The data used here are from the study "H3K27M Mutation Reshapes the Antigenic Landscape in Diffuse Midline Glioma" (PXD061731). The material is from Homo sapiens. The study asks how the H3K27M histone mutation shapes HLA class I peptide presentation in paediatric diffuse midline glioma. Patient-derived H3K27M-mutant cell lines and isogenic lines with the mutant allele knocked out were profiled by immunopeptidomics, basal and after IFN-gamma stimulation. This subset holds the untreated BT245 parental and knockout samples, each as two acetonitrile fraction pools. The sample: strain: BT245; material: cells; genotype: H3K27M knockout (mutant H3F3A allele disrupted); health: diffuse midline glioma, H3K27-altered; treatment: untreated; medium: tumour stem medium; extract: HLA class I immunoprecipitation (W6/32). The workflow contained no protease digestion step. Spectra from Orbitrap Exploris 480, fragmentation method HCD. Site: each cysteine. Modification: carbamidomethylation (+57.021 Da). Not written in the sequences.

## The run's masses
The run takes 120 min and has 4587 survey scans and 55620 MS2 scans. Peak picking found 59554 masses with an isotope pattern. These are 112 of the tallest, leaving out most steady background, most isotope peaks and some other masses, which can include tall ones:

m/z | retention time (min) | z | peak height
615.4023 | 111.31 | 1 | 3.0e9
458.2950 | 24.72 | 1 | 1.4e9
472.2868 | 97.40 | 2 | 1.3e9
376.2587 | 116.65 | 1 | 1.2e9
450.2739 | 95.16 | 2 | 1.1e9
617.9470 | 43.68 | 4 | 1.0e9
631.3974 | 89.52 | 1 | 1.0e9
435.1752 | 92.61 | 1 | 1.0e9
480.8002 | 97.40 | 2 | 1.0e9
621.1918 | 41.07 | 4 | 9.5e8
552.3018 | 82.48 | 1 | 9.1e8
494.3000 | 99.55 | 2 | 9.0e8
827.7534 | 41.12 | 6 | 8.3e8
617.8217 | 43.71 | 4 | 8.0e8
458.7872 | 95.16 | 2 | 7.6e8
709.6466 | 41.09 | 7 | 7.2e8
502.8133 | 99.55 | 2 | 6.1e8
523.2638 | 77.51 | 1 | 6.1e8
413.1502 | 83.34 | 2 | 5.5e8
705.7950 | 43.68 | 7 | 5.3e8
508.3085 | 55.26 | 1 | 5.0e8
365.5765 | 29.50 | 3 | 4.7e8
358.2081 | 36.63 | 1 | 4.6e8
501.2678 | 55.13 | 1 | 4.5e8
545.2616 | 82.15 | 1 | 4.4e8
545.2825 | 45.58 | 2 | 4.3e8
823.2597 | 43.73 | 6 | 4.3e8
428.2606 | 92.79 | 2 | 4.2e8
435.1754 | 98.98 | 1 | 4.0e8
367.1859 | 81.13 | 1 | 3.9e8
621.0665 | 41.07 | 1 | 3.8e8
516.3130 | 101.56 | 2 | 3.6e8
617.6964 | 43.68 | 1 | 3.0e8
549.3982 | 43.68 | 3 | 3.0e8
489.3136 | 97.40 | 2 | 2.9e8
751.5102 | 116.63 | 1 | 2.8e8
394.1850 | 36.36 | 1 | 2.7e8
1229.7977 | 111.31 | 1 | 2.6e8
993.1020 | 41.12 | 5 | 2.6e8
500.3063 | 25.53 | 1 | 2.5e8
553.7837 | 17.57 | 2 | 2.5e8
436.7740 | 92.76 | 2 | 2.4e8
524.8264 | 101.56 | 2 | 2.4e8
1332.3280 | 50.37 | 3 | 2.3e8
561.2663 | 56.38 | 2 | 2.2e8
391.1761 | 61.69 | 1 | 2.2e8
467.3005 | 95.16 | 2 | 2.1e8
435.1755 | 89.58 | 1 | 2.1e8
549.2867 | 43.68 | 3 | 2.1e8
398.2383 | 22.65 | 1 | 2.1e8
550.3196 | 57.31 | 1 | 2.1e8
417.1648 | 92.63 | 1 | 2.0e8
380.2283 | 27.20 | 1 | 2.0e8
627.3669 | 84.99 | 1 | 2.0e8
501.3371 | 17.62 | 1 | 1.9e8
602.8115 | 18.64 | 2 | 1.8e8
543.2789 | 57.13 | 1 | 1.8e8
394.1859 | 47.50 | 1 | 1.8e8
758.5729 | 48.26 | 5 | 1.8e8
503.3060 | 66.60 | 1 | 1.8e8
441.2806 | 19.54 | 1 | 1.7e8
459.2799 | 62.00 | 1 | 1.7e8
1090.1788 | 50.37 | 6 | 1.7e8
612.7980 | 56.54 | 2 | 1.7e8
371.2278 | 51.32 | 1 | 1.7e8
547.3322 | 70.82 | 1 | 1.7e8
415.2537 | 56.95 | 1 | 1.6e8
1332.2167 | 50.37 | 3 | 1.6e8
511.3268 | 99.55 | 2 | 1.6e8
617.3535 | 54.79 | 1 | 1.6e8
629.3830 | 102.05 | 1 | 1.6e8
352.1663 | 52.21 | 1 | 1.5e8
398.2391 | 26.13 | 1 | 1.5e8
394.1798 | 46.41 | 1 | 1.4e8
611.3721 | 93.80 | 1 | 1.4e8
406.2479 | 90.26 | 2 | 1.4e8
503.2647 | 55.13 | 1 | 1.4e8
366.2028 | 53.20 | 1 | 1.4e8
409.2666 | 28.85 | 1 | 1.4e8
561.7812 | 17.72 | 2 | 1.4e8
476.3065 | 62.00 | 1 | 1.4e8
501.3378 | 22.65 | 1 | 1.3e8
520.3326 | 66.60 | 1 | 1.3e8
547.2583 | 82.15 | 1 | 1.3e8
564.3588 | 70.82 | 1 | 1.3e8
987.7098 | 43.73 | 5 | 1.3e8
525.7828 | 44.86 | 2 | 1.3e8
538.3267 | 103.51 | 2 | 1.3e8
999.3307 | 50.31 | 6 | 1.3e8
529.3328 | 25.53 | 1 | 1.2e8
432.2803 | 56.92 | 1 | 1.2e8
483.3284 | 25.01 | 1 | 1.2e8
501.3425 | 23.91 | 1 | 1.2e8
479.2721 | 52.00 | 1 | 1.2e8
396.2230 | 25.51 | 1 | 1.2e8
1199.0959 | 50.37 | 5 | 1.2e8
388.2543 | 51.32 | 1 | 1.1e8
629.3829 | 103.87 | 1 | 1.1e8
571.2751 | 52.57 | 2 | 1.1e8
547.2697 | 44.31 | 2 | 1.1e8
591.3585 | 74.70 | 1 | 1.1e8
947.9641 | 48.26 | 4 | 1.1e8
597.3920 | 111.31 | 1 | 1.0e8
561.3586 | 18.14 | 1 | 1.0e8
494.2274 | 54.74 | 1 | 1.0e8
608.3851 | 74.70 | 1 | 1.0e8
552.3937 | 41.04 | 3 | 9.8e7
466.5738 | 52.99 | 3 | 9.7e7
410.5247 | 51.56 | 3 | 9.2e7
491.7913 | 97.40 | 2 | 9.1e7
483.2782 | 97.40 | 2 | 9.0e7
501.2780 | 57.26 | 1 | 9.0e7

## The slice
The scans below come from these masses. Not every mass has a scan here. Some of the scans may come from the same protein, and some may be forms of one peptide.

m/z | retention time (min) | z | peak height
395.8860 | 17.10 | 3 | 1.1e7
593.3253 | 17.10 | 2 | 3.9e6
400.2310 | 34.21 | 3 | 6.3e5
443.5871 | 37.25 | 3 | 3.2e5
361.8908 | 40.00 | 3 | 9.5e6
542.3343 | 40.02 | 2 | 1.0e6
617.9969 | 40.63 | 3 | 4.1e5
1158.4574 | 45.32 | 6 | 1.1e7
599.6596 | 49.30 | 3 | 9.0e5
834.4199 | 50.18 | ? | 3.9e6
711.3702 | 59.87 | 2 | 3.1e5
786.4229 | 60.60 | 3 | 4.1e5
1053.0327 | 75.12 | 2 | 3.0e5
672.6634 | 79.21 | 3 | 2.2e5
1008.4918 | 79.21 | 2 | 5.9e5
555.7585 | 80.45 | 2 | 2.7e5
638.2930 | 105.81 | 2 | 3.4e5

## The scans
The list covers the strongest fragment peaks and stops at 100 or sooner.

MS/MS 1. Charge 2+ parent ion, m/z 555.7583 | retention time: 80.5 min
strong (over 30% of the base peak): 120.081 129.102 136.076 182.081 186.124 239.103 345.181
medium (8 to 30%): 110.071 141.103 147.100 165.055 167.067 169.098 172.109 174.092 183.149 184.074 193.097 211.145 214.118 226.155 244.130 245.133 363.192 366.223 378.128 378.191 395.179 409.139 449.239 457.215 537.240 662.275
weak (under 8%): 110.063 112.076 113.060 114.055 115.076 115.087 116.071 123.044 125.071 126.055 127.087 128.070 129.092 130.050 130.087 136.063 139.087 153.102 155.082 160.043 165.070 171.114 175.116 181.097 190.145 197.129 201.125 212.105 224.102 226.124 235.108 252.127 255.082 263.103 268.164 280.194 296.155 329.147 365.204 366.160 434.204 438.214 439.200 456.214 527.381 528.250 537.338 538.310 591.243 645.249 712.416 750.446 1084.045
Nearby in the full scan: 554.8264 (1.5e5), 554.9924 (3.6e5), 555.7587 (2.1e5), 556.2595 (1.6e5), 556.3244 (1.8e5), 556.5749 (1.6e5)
Sequence: NVDFDAPLGY
Match probability: 0.99
Other candidates: n/a
From: Ubiquitin recognition factor in ER-associated degradation protein 1 (UFD1, Q92890)
Ion assignments: 182.081 y1; 136.076 imm Y; 239.103 y2; 186.124 a2; 120.081 imm F; 449.239 y4; 214.118 b2; 662.275 b6; 378.128 internal DFD; 268.164 internal PLG; 329.147 b3; 645.249 b6-NH3; 591.243 b5

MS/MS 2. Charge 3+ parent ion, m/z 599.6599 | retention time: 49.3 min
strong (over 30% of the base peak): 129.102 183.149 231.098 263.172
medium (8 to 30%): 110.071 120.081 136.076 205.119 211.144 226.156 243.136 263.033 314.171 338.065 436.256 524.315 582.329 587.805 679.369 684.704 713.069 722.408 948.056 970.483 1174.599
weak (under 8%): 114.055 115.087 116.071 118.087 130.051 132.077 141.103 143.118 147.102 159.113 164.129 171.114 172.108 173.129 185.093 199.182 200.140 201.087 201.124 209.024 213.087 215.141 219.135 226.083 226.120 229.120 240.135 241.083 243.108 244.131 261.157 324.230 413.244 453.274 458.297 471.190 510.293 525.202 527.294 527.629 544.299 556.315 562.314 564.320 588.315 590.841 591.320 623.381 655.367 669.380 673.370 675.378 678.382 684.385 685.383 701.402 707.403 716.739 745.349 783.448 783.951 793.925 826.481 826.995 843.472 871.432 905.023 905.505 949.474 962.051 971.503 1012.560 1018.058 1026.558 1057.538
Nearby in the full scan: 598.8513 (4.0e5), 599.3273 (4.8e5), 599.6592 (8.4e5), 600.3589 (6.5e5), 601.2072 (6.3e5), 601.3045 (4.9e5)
Sequence: PLLEAVPKTGDEKDVSV
Match probability: 0.80
Other candidates: something unlisted, 0.20
From: Hsp90 co-chaperone Cdc37 (CDC37, Q16543), if the peptide is right
Ion assignments: 183.149 a2; 211.144 b2; 1174.599 y11; 205.119 y2; 524.315 b5; 587.805 y11++; 118.087 y1; 623.381 b6; 324.230 b3; 793.925 y15++; 453.274 b4

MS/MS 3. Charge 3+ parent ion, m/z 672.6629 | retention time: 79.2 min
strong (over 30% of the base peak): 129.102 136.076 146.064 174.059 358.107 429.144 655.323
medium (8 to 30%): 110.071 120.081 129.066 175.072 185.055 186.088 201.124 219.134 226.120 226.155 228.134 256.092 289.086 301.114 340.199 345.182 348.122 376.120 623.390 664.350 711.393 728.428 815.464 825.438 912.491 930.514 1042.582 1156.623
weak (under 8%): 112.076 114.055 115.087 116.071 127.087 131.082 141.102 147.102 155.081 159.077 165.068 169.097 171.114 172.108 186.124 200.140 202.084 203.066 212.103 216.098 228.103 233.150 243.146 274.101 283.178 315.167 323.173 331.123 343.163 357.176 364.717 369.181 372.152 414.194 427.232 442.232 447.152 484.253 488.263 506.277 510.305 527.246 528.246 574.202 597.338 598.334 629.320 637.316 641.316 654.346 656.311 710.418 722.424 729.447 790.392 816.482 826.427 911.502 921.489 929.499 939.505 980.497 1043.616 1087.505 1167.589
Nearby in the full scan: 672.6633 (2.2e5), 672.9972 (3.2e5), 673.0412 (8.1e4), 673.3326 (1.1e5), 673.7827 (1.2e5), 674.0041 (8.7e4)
Sequence: (ac)-MDSAGQDINLNSPNKGLLS
Match probability: 0.99
Other candidates: n/a
From: Tumor protein D54 (TPD52L2, O43399)
Ion assignments: 174.059 b1; 146.064 a1; 358.107 b3-H2O; 429.144 b4-H2O; 289.086 b2; 219.134 y2; 301.114 internal GQD; 728.428 y7; 340.199 internal PNK; 256.092 internal DSA-H2O; 623.390 internal PNKGLL; 376.120 b3; 201.124 y2-H2O; 1156.623 y11; 815.464 y8; 711.393 y7-NH3; 348.122 a3; 1042.582 y10; 912.491 y9-NH3; 710.418 y7-H2O; 372.152 internal AGQD; 447.152 b4; 510.305 internal PNKGL; 331.123 internal DSAG; 929.499 y9; 414.194 internal GQDI; 911.502 y9-H2O; 343.163 internal DIN; 216.098 internal SAG; 357.176 internal QDI; 364.717 y7++; 315.167 internal LNS; 427.232 internal SPNK; 274.101 internal DSA

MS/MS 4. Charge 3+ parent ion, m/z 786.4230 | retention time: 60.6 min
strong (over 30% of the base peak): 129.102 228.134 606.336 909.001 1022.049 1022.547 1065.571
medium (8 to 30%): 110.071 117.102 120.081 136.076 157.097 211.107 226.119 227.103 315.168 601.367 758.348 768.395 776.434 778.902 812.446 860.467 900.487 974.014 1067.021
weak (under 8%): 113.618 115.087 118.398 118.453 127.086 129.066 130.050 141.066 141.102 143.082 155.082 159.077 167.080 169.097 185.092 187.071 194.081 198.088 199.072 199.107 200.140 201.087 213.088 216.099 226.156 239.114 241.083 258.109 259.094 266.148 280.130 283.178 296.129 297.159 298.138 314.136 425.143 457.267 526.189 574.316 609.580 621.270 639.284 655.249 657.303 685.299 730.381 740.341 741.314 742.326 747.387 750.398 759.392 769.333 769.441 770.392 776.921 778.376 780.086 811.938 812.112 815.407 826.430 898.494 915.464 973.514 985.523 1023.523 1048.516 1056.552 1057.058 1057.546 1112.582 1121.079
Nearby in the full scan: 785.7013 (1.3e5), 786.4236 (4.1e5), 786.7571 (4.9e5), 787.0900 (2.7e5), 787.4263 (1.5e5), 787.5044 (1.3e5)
Sequence: VQSPEPPAPERALSPAELRALE
Match probability: 0.99
Other candidates: n/a
From: Protein scribble homolog (SCRIB, Q14160)
Ion assignments: 909.001 y17++; 1022.547 y19++ isotope; 1065.571 y20++; 1022.049 y19++; 228.134 b2; 315.168 b3; 860.467 y16++; 211.107 b2-NH3; 900.487 y17-NH3++; 227.103 internal PE; 601.367 y5; 974.014 y18++ isotope; 778.902 b15++; 776.434 y14++; 157.097 internal SP-CO; 185.092 internal SP; 216.099 internal QS; 298.138 b3-NH3; 169.097 internal PA; 985.523 y9; 199.107 internal PE-CO; 973.514 y18++; 1121.079 y21-NH3++; 130.050 y1-H2O; 1057.058 y20-NH3++; 141.102 internal PA-CO; 314.136 internal SPE; 898.494 y8; 200.140 a2; 770.392 b15-NH3++; 201.087 internal AE; 198.088 internal QS-H2O; 297.159 b3-H2O; 167.080 internal SP-H2O; 266.148 internal PPA; 1056.552 y20-H2O++; 811.938 y15++; 730.381 b14++

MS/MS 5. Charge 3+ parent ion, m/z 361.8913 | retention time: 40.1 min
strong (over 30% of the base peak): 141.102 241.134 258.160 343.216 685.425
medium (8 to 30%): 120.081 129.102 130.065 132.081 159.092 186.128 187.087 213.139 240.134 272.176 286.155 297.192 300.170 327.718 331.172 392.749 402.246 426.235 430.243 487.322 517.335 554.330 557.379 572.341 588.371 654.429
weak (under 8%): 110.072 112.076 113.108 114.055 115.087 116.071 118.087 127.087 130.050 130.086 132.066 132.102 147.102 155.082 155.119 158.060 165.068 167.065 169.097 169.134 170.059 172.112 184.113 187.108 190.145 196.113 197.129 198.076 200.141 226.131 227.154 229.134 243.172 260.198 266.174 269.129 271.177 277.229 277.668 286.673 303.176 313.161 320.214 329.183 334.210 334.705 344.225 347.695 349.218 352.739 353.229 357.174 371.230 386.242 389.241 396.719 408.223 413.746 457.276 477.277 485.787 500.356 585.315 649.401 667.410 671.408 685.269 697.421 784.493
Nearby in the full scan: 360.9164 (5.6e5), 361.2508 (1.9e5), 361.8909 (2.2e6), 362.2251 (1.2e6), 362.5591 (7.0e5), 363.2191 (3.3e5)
Sequence: IWVPAKEKL
Match probability: 0.99
Other candidates: n/a
From: Disks large homolog 1 (DLG1, Q12959)
Ion assignments: 685.425 y6; 343.216 y6++; 426.235 internal PAKE; 159.092 imm W; 554.330 internal PAKEK; 297.192 internal PAK; 517.335 y4; 588.371 y5; 272.176 a2; 392.749 y7++; 300.170 b2; 260.198 y2; 132.102 y1; 389.241 y3; 784.493 y7; 386.242 internal KEK; 667.410 y6-H2O; 334.705 y6-NH3++; 457.276 internal AKEK; 371.230 y3-H2O; 334.210 y6-H2O++; 329.183 internal AKE; 243.172 y2-NH3; 477.277 y8-NH3++; 485.787 y8++

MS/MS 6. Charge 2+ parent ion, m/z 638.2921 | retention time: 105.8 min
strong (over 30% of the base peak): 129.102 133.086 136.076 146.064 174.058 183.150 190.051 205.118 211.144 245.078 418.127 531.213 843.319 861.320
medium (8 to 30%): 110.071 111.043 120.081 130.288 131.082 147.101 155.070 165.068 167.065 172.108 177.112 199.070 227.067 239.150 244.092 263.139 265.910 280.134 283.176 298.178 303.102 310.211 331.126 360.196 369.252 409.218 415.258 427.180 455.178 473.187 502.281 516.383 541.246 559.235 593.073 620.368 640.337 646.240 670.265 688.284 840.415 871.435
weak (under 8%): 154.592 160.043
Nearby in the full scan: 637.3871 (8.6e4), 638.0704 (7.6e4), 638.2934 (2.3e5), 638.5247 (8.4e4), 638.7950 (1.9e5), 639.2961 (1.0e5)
Sequence: (ac)-MEDLDQSPLVS
Match probability: 0.99
Other candidates: n/a
From: Reticulon-4 (RTN4, Q9NQC3)
Ion assignments: 174.058 b1; 418.127 b3; 146.064 a1; 205.118 y2; 861.320 b7; 531.213 b4; 843.319 b7-H2O; 415.258 y4; 303.102 b2; 473.187 internal EDLD; 298.178 internal SPL; 331.126 internal DQS; 310.211 internal PLV; 646.240 b5; 502.281 y5

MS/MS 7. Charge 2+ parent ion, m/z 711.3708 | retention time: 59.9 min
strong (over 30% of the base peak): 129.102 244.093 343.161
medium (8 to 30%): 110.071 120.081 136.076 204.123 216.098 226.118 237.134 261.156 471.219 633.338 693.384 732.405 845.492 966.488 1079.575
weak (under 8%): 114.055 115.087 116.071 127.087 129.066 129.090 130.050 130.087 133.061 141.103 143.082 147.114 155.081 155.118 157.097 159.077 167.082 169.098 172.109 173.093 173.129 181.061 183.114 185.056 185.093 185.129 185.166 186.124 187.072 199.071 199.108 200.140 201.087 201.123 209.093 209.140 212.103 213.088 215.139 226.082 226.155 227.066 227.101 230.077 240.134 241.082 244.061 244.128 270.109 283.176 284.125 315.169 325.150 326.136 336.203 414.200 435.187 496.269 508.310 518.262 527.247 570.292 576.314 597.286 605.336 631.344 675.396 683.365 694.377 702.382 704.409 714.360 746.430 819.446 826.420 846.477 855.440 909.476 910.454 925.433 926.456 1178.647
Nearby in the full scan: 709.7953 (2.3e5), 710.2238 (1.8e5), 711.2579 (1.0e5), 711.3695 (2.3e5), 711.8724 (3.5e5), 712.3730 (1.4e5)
Sequence: NEVIGPELVHVSE
Match probability: 0.99
Other candidates: n/a
From: Disks large homolog 1 (DLG1, Q12959)
Ion assignments: 244.093 b2; 343.161 b3; 471.219 y4; 216.098 a2; 966.488 y9; 110.071 imm H; 1079.575 y10; 909.476 y8; 226.082 b2-H2O; 683.365 y6; 315.169 a3; 284.125 internal GPE; 576.314 internal PELVH; 326.136 b3-NH3; 570.292 y5; 130.050 y1-H2O; 1178.647 y11; 325.150 b3-H2O; 336.203 internal VHV; 227.066 b2-NH3

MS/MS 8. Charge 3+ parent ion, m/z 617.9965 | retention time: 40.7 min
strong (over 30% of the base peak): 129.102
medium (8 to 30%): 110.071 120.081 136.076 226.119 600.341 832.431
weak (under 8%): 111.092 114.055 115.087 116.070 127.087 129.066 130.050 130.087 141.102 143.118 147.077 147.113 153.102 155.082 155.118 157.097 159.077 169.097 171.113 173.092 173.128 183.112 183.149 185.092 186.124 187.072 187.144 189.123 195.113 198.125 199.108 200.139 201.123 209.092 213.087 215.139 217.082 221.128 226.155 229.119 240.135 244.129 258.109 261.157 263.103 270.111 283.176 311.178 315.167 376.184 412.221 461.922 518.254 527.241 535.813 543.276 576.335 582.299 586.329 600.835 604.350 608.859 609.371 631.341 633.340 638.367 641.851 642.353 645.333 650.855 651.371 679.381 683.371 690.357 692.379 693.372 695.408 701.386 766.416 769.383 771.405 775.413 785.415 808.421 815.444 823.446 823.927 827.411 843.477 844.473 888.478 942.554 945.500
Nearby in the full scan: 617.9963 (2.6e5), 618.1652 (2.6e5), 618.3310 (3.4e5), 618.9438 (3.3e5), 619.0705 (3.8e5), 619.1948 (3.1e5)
Sequence: GPRHKPGIVQETTFDLG
Match probability: 0.99
Other candidates: n/a
From: Afadin (AFDN, P55196)
Ion assignments: 120.081 imm F; 110.071 imm H; 832.431 b15++; 600.341 b11++; 692.379 b13-H2O++; 701.386 b13++; 189.123 y2; 576.335 b5; 650.855 b12++; 127.087 a2; 283.176 internal KPG; 155.082 b2; 535.813 b10++; 642.353 b12-NH3++; 823.927 b15-NH3++; 766.416 b14-NH3++; 641.851 b12-H2O++; 311.178 b3; 171.113 y2-H2O; 942.554 b9; 376.184 internal FDL; 771.405 y14++

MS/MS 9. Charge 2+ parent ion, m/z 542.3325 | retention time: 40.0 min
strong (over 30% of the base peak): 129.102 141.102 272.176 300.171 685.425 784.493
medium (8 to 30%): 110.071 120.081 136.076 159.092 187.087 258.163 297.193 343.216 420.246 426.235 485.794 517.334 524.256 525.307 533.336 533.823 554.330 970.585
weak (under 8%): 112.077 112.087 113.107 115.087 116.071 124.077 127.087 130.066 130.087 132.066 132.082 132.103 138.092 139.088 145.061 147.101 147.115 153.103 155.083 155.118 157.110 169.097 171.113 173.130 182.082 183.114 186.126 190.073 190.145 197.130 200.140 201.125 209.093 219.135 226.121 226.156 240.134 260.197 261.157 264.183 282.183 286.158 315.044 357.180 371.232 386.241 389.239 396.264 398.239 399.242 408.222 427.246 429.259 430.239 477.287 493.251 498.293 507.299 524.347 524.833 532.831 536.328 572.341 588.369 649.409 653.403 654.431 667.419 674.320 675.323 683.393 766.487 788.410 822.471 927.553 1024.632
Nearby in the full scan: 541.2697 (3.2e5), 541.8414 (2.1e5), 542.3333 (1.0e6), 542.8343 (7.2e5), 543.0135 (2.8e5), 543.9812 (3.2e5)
The same neutral mass as scan 5, in a different charge state and at about the same time. Recurring here: that scan's y2, y3, y4, y5, y6, y6++, y7 and y8++.
Sequence: IWVPAKEKL
Match probability: 0.99
Other candidates: n/a
From: Disks large homolog 1 (DLG1, Q12959)
Ion assignments: 300.171 b2; 685.425 y6; 272.176 a2; 784.493 y7; 426.235 internal PAKE; 554.330 internal PAKEK; 485.794 y8++; 297.193 internal PAK; 533.823 precursor-NH3++; 343.216 y6++; 517.334 y4; 159.092 imm W; 970.585 y8; 386.241 internal KEK; 667.419 y6-H2O; 588.369 y5; 260.197 y2; 389.239 y3; 132.103 y1; 399.242 b3; 766.487 y7-H2O; 371.232 y3-H2O

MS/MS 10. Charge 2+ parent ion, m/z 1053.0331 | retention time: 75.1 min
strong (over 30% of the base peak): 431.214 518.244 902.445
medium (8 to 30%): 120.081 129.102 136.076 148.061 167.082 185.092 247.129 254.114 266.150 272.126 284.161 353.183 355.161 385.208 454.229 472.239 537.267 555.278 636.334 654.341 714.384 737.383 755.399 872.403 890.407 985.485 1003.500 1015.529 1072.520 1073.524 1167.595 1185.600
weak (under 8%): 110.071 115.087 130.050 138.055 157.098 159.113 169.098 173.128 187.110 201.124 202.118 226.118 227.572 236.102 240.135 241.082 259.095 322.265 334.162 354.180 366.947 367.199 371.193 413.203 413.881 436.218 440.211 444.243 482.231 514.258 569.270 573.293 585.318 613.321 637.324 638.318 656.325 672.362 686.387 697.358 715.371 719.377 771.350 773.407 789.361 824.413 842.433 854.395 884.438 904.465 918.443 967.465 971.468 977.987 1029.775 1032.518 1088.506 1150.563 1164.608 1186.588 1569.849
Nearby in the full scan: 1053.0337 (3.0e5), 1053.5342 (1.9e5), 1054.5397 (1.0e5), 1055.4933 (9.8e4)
Sequence: SLPSSTVTSETLPSSLSPSVE
Match probability: 0.99
Other candidates: n/a
From: Disks large homolog 1 (DLG1, Q12959)
Ion assignments: 431.214 y4; 902.445 y9; 518.244 y5; 185.092 internal PS; 472.239 b5; 254.114 internal PSS-H2O; 454.229 b5-H2O; 247.129 y2; 266.150 internal PSV-H2O; 284.161 internal PSV; 167.082 internal PS-H2O; 555.278 b6-H2O; 755.399 b8-H2O; 654.341 b7-H2O; 148.061 y1; 1073.524 b11-H2O isotope; 1185.600 b12-H2O; 1015.529 y10; 385.208 b4; 1072.520 b11-H2O; 272.126 internal PSS; 573.293 b6; 157.098 internal PS-CO; 371.193 internal SPSV; 367.199 b4-H2O; 201.124 b2; 159.113 internal SV-CO; 884.438 y9-H2O; 971.468 b10-H2O; 444.243 a5; 672.362 b7; 187.110 internal SV; 334.162 y3; 173.128 a2; 169.098 internal SV-H2O; 842.433 b9-H2O; 613.321 y6-H2O; 773.407 b8; 413.203 y4-H2O; 130.050 y1-H2O

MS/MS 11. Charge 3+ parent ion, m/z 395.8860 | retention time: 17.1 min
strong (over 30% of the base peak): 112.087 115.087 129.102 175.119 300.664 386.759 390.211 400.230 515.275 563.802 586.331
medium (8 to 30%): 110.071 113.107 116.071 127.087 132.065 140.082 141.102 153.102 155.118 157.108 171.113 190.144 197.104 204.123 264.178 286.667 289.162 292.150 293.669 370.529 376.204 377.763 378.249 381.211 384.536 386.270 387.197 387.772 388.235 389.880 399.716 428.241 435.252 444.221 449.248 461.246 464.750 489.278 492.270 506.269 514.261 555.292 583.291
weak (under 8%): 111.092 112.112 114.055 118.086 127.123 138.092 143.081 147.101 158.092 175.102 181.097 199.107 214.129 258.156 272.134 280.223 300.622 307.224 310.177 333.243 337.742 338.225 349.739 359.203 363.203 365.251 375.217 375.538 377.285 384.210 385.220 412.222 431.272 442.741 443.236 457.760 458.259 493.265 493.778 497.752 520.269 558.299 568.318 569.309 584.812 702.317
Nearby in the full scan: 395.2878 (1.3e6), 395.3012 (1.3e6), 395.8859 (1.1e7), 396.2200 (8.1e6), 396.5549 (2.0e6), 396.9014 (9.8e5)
Sequence: RTEGRPTVNR
Match probability: 0.99
Other candidates: n/a
From: Angiomotin-like protein 1 (AMOTL1, Q8IY63)
Ion assignments: 390.211 precursor-NH3+++; 586.331 y5; 515.275 y9++; 300.664 b5++; 400.230 y7++; 175.119 y1; 112.087 imm R-NH3; 506.269 b9++; 489.278 y4; 293.669 y5++; 389.880 precursor-H2O+++; 583.291 b5-NH3; 444.221 b4; 387.197 b3; 399.716 b7++; 171.113 internal PT-CO; 464.750 y8++; 292.150 b5-NH3++; 449.248 b8++; 289.162 y2; 157.108 y1-H2O; 158.092 y1-NH3; 569.309 y5-NH3; 258.156 b2; 568.318 y5-H2O; 359.203 a3; 199.107 internal PT; 272.134 y2-NH3; 497.752 b9-NH3++; 363.203 y6-NH3++; 181.097 internal PT-H2O; 214.129 internal GR; 412.222 internal PTVN

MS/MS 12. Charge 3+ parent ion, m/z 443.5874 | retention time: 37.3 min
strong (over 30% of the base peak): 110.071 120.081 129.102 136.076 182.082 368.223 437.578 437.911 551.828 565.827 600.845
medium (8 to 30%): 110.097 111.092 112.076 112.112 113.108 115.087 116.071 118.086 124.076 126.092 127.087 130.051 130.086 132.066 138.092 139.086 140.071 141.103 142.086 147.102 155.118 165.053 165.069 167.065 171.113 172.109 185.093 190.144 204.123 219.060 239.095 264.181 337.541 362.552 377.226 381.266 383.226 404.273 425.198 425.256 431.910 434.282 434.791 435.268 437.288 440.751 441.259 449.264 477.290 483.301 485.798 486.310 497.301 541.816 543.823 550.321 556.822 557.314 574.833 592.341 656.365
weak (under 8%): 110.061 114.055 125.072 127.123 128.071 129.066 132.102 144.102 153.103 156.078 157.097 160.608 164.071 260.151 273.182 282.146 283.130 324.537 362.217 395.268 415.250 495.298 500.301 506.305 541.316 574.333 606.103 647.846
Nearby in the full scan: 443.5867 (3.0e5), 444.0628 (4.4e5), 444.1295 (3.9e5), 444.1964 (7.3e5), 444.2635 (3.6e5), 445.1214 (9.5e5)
Sequence: QTEIRLRLHY
Match probability: 0.98
Other candidates: n/a
From: Glycerophosphocholine phosphodiesterase GPCPD1 (GPCPD1, Q9NPB8)
Ion assignments: 136.076 imm Y; 110.071 imm H; 437.911 precursor-NH3+++; 437.578 precursor-H2O+++; 565.827 b9-NH3++; 182.082 y1; 600.845 y9++; 485.798 y7++; 550.321 y8++; 440.751 b7-NH3++; 477.290 y7-NH3++; 541.816 y8-NH3++; 497.301 b8-NH3++; 449.264 b7++; 592.341 y9-NH3++; 574.333 b9++; 541.316 y8-H2O++; 164.071 y1-H2O

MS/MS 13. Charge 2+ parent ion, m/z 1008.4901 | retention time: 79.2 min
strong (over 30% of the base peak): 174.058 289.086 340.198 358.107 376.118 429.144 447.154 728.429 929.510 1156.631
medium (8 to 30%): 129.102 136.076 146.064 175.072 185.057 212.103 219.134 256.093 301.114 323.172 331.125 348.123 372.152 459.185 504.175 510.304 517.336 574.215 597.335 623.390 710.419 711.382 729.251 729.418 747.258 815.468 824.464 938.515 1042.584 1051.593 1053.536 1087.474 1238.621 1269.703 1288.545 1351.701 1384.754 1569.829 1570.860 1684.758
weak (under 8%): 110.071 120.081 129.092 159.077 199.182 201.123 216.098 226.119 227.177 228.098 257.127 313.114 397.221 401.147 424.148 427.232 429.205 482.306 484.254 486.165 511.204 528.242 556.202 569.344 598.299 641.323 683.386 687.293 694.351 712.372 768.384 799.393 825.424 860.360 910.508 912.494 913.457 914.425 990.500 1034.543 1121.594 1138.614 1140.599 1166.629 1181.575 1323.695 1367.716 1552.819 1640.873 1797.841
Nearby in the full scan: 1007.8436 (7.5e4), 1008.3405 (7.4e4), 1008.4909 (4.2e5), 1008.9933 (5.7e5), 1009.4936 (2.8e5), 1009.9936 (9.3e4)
The same neutral mass as scan 3, in a different charge state and at about the same time. The peaks in common include that scan's b3, b4, y2, y7, y8, y9, y10 and y11.
Sequence: (ac)-MDSAGQDINLNSPNKGLLS
Match probability: 0.99
Other candidates: n/a
From: Tumor protein D54 (TPD52L2, O43399)
Ion assignments: 429.144 b4-H2O; 358.107 b3-H2O; 447.154 b4; 728.429 y7; 174.058 b1; 1156.631 y11; 376.118 b3; 289.086 b2; 340.198 internal PNK; 929.510 y9; 623.390 internal PNKGLL; 815.468 y8; 1087.474 b10; 1384.754 y13; 219.134 y2; 710.419 y7-H2O; 747.258 b7; 1569.829 y15; 504.175 b5; 517.336 y5; 348.123 a3; 729.251 b7-H2O; 372.152 internal AGQD; 1269.703 y12; 301.114 internal GQD; 1042.584 y10; 146.064 a1; 510.304 internal PNKGL; 1684.758 b16; 1288.545 b12; 331.125 internal DSAG; 212.103 internal PN; 427.232 internal SPNK; 1138.614 y11-H2O; 1797.841 b17; 1552.819 y15-NH3; 1367.716 y13-NH3; 486.165 b5-H2O; 201.123 y2-H2O; 1640.873 y16; 227.177 internal LL; 397.221 internal PNKG; 159.077 internal SA; 257.127 internal AGQ; 913.457 y18-NH3++; 216.098 internal SAG; 199.182 internal LL-CO

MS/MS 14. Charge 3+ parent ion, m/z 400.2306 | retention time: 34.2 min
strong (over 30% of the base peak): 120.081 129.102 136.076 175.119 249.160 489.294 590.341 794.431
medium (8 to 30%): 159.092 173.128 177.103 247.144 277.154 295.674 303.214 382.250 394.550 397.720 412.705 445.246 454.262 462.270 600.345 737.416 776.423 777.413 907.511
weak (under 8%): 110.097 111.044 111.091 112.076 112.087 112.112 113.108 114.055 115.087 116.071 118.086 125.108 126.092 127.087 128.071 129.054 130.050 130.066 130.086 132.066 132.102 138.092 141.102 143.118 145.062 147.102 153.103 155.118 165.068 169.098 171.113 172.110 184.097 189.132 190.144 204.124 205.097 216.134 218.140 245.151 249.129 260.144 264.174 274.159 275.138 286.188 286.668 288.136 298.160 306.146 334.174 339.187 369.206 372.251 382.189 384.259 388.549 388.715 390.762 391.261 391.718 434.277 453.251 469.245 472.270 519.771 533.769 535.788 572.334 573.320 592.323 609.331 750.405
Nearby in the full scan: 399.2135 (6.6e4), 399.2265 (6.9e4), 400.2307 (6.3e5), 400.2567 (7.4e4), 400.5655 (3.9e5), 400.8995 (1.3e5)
Sequence: KYIGFTWKR
Match probability: 0.99
Other candidates: n/a
From: Intraflagellar transport protein 57 homolog (IFT57, Q9NWB7)
Ion assignments: 794.431 y6; 136.076 imm Y; 249.160 internal YI-CO; 120.081 imm F; 489.294 y3; 590.341 y4; 175.119 y1; 303.214 y2; 159.092 imm W; 454.262 y7++; 397.720 y6++; 776.423 y6-H2O; 277.154 internal YI; 737.416 y5; 907.511 y7; 462.270 b4; 177.103 internal GF-CO; 295.674 y4++; 394.550 precursor-NH3+++; 777.413 y6-NH3; 445.246 b4-NH3; 369.206 y5++; 275.138 b2-NH3; 535.788 y8++; 245.151 y3++; 334.174 internal YIG; 286.188 y2-NH3; 171.113 internal IG; 388.715 y6-H2O++; 472.270 y3-NH3; 573.320 y4-NH3; 143.118 internal IG-CO; 572.334 y4-H2O; 288.136 internal TW; 306.146 internal GFT; 205.097 internal GF; 434.277 a4; 264.174 a2; 112.087 imm R-NH3; 286.668 y4-H2O++

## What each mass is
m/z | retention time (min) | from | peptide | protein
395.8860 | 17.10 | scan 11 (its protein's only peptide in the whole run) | RTEGRPTVNR | AMOTL1 (rests on one peptide)
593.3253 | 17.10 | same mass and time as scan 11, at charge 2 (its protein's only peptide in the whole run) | RTEGRPTVNR | AMOTL1 (rests on one peptide)
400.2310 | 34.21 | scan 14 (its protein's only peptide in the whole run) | KYIGFTWKR | IFT57 (rests on one peptide)
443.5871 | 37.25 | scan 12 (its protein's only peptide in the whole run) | QTEIRLRLHY | GPCPD1 (rests on one peptide)
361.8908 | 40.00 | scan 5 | IWVPAKEKL | DLG1
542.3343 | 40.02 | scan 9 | IWVPAKEKL | DLG1
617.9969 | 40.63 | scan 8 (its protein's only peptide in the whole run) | GPRHKPGIVQETTFDLG | AFDN (rests on one peptide)
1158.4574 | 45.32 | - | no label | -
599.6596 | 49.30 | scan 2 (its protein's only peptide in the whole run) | PLLEAVPKTGDEKDVSV (uncertain) | CDC37, if the peptide is right (rests on one peptide)
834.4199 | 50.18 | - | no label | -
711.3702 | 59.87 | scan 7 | NEVIGPELVHVSE | DLG1
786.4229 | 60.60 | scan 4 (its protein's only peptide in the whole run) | VQSPEPPAPERALSPAELRALE | SCRIB (rests on one peptide)
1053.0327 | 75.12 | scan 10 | SLPSSTVTSETLPSSLSPSVE | DLG1
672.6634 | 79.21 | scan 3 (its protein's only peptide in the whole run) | (ac)-MDSAGQDINLNSPNKGLLS | TPD52L2 (rests on one peptide)
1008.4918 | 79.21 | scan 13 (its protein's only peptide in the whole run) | (ac)-MDSAGQDINLNSPNKGLLS | TPD52L2 (rests on one peptide)
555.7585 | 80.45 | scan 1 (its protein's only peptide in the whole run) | NVDFDAPLGY | UFD1 (rests on one peptide)
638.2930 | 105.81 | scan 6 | (ac)-MEDLDQSPLVS | RTN4

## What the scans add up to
- Scans 5, 7, 9 and 10: 3 peptides of Disks large homolog 1 (DLG1, Q12959). These scans cover residues 86-106, 127-139 and 896-904 of its 904 residues.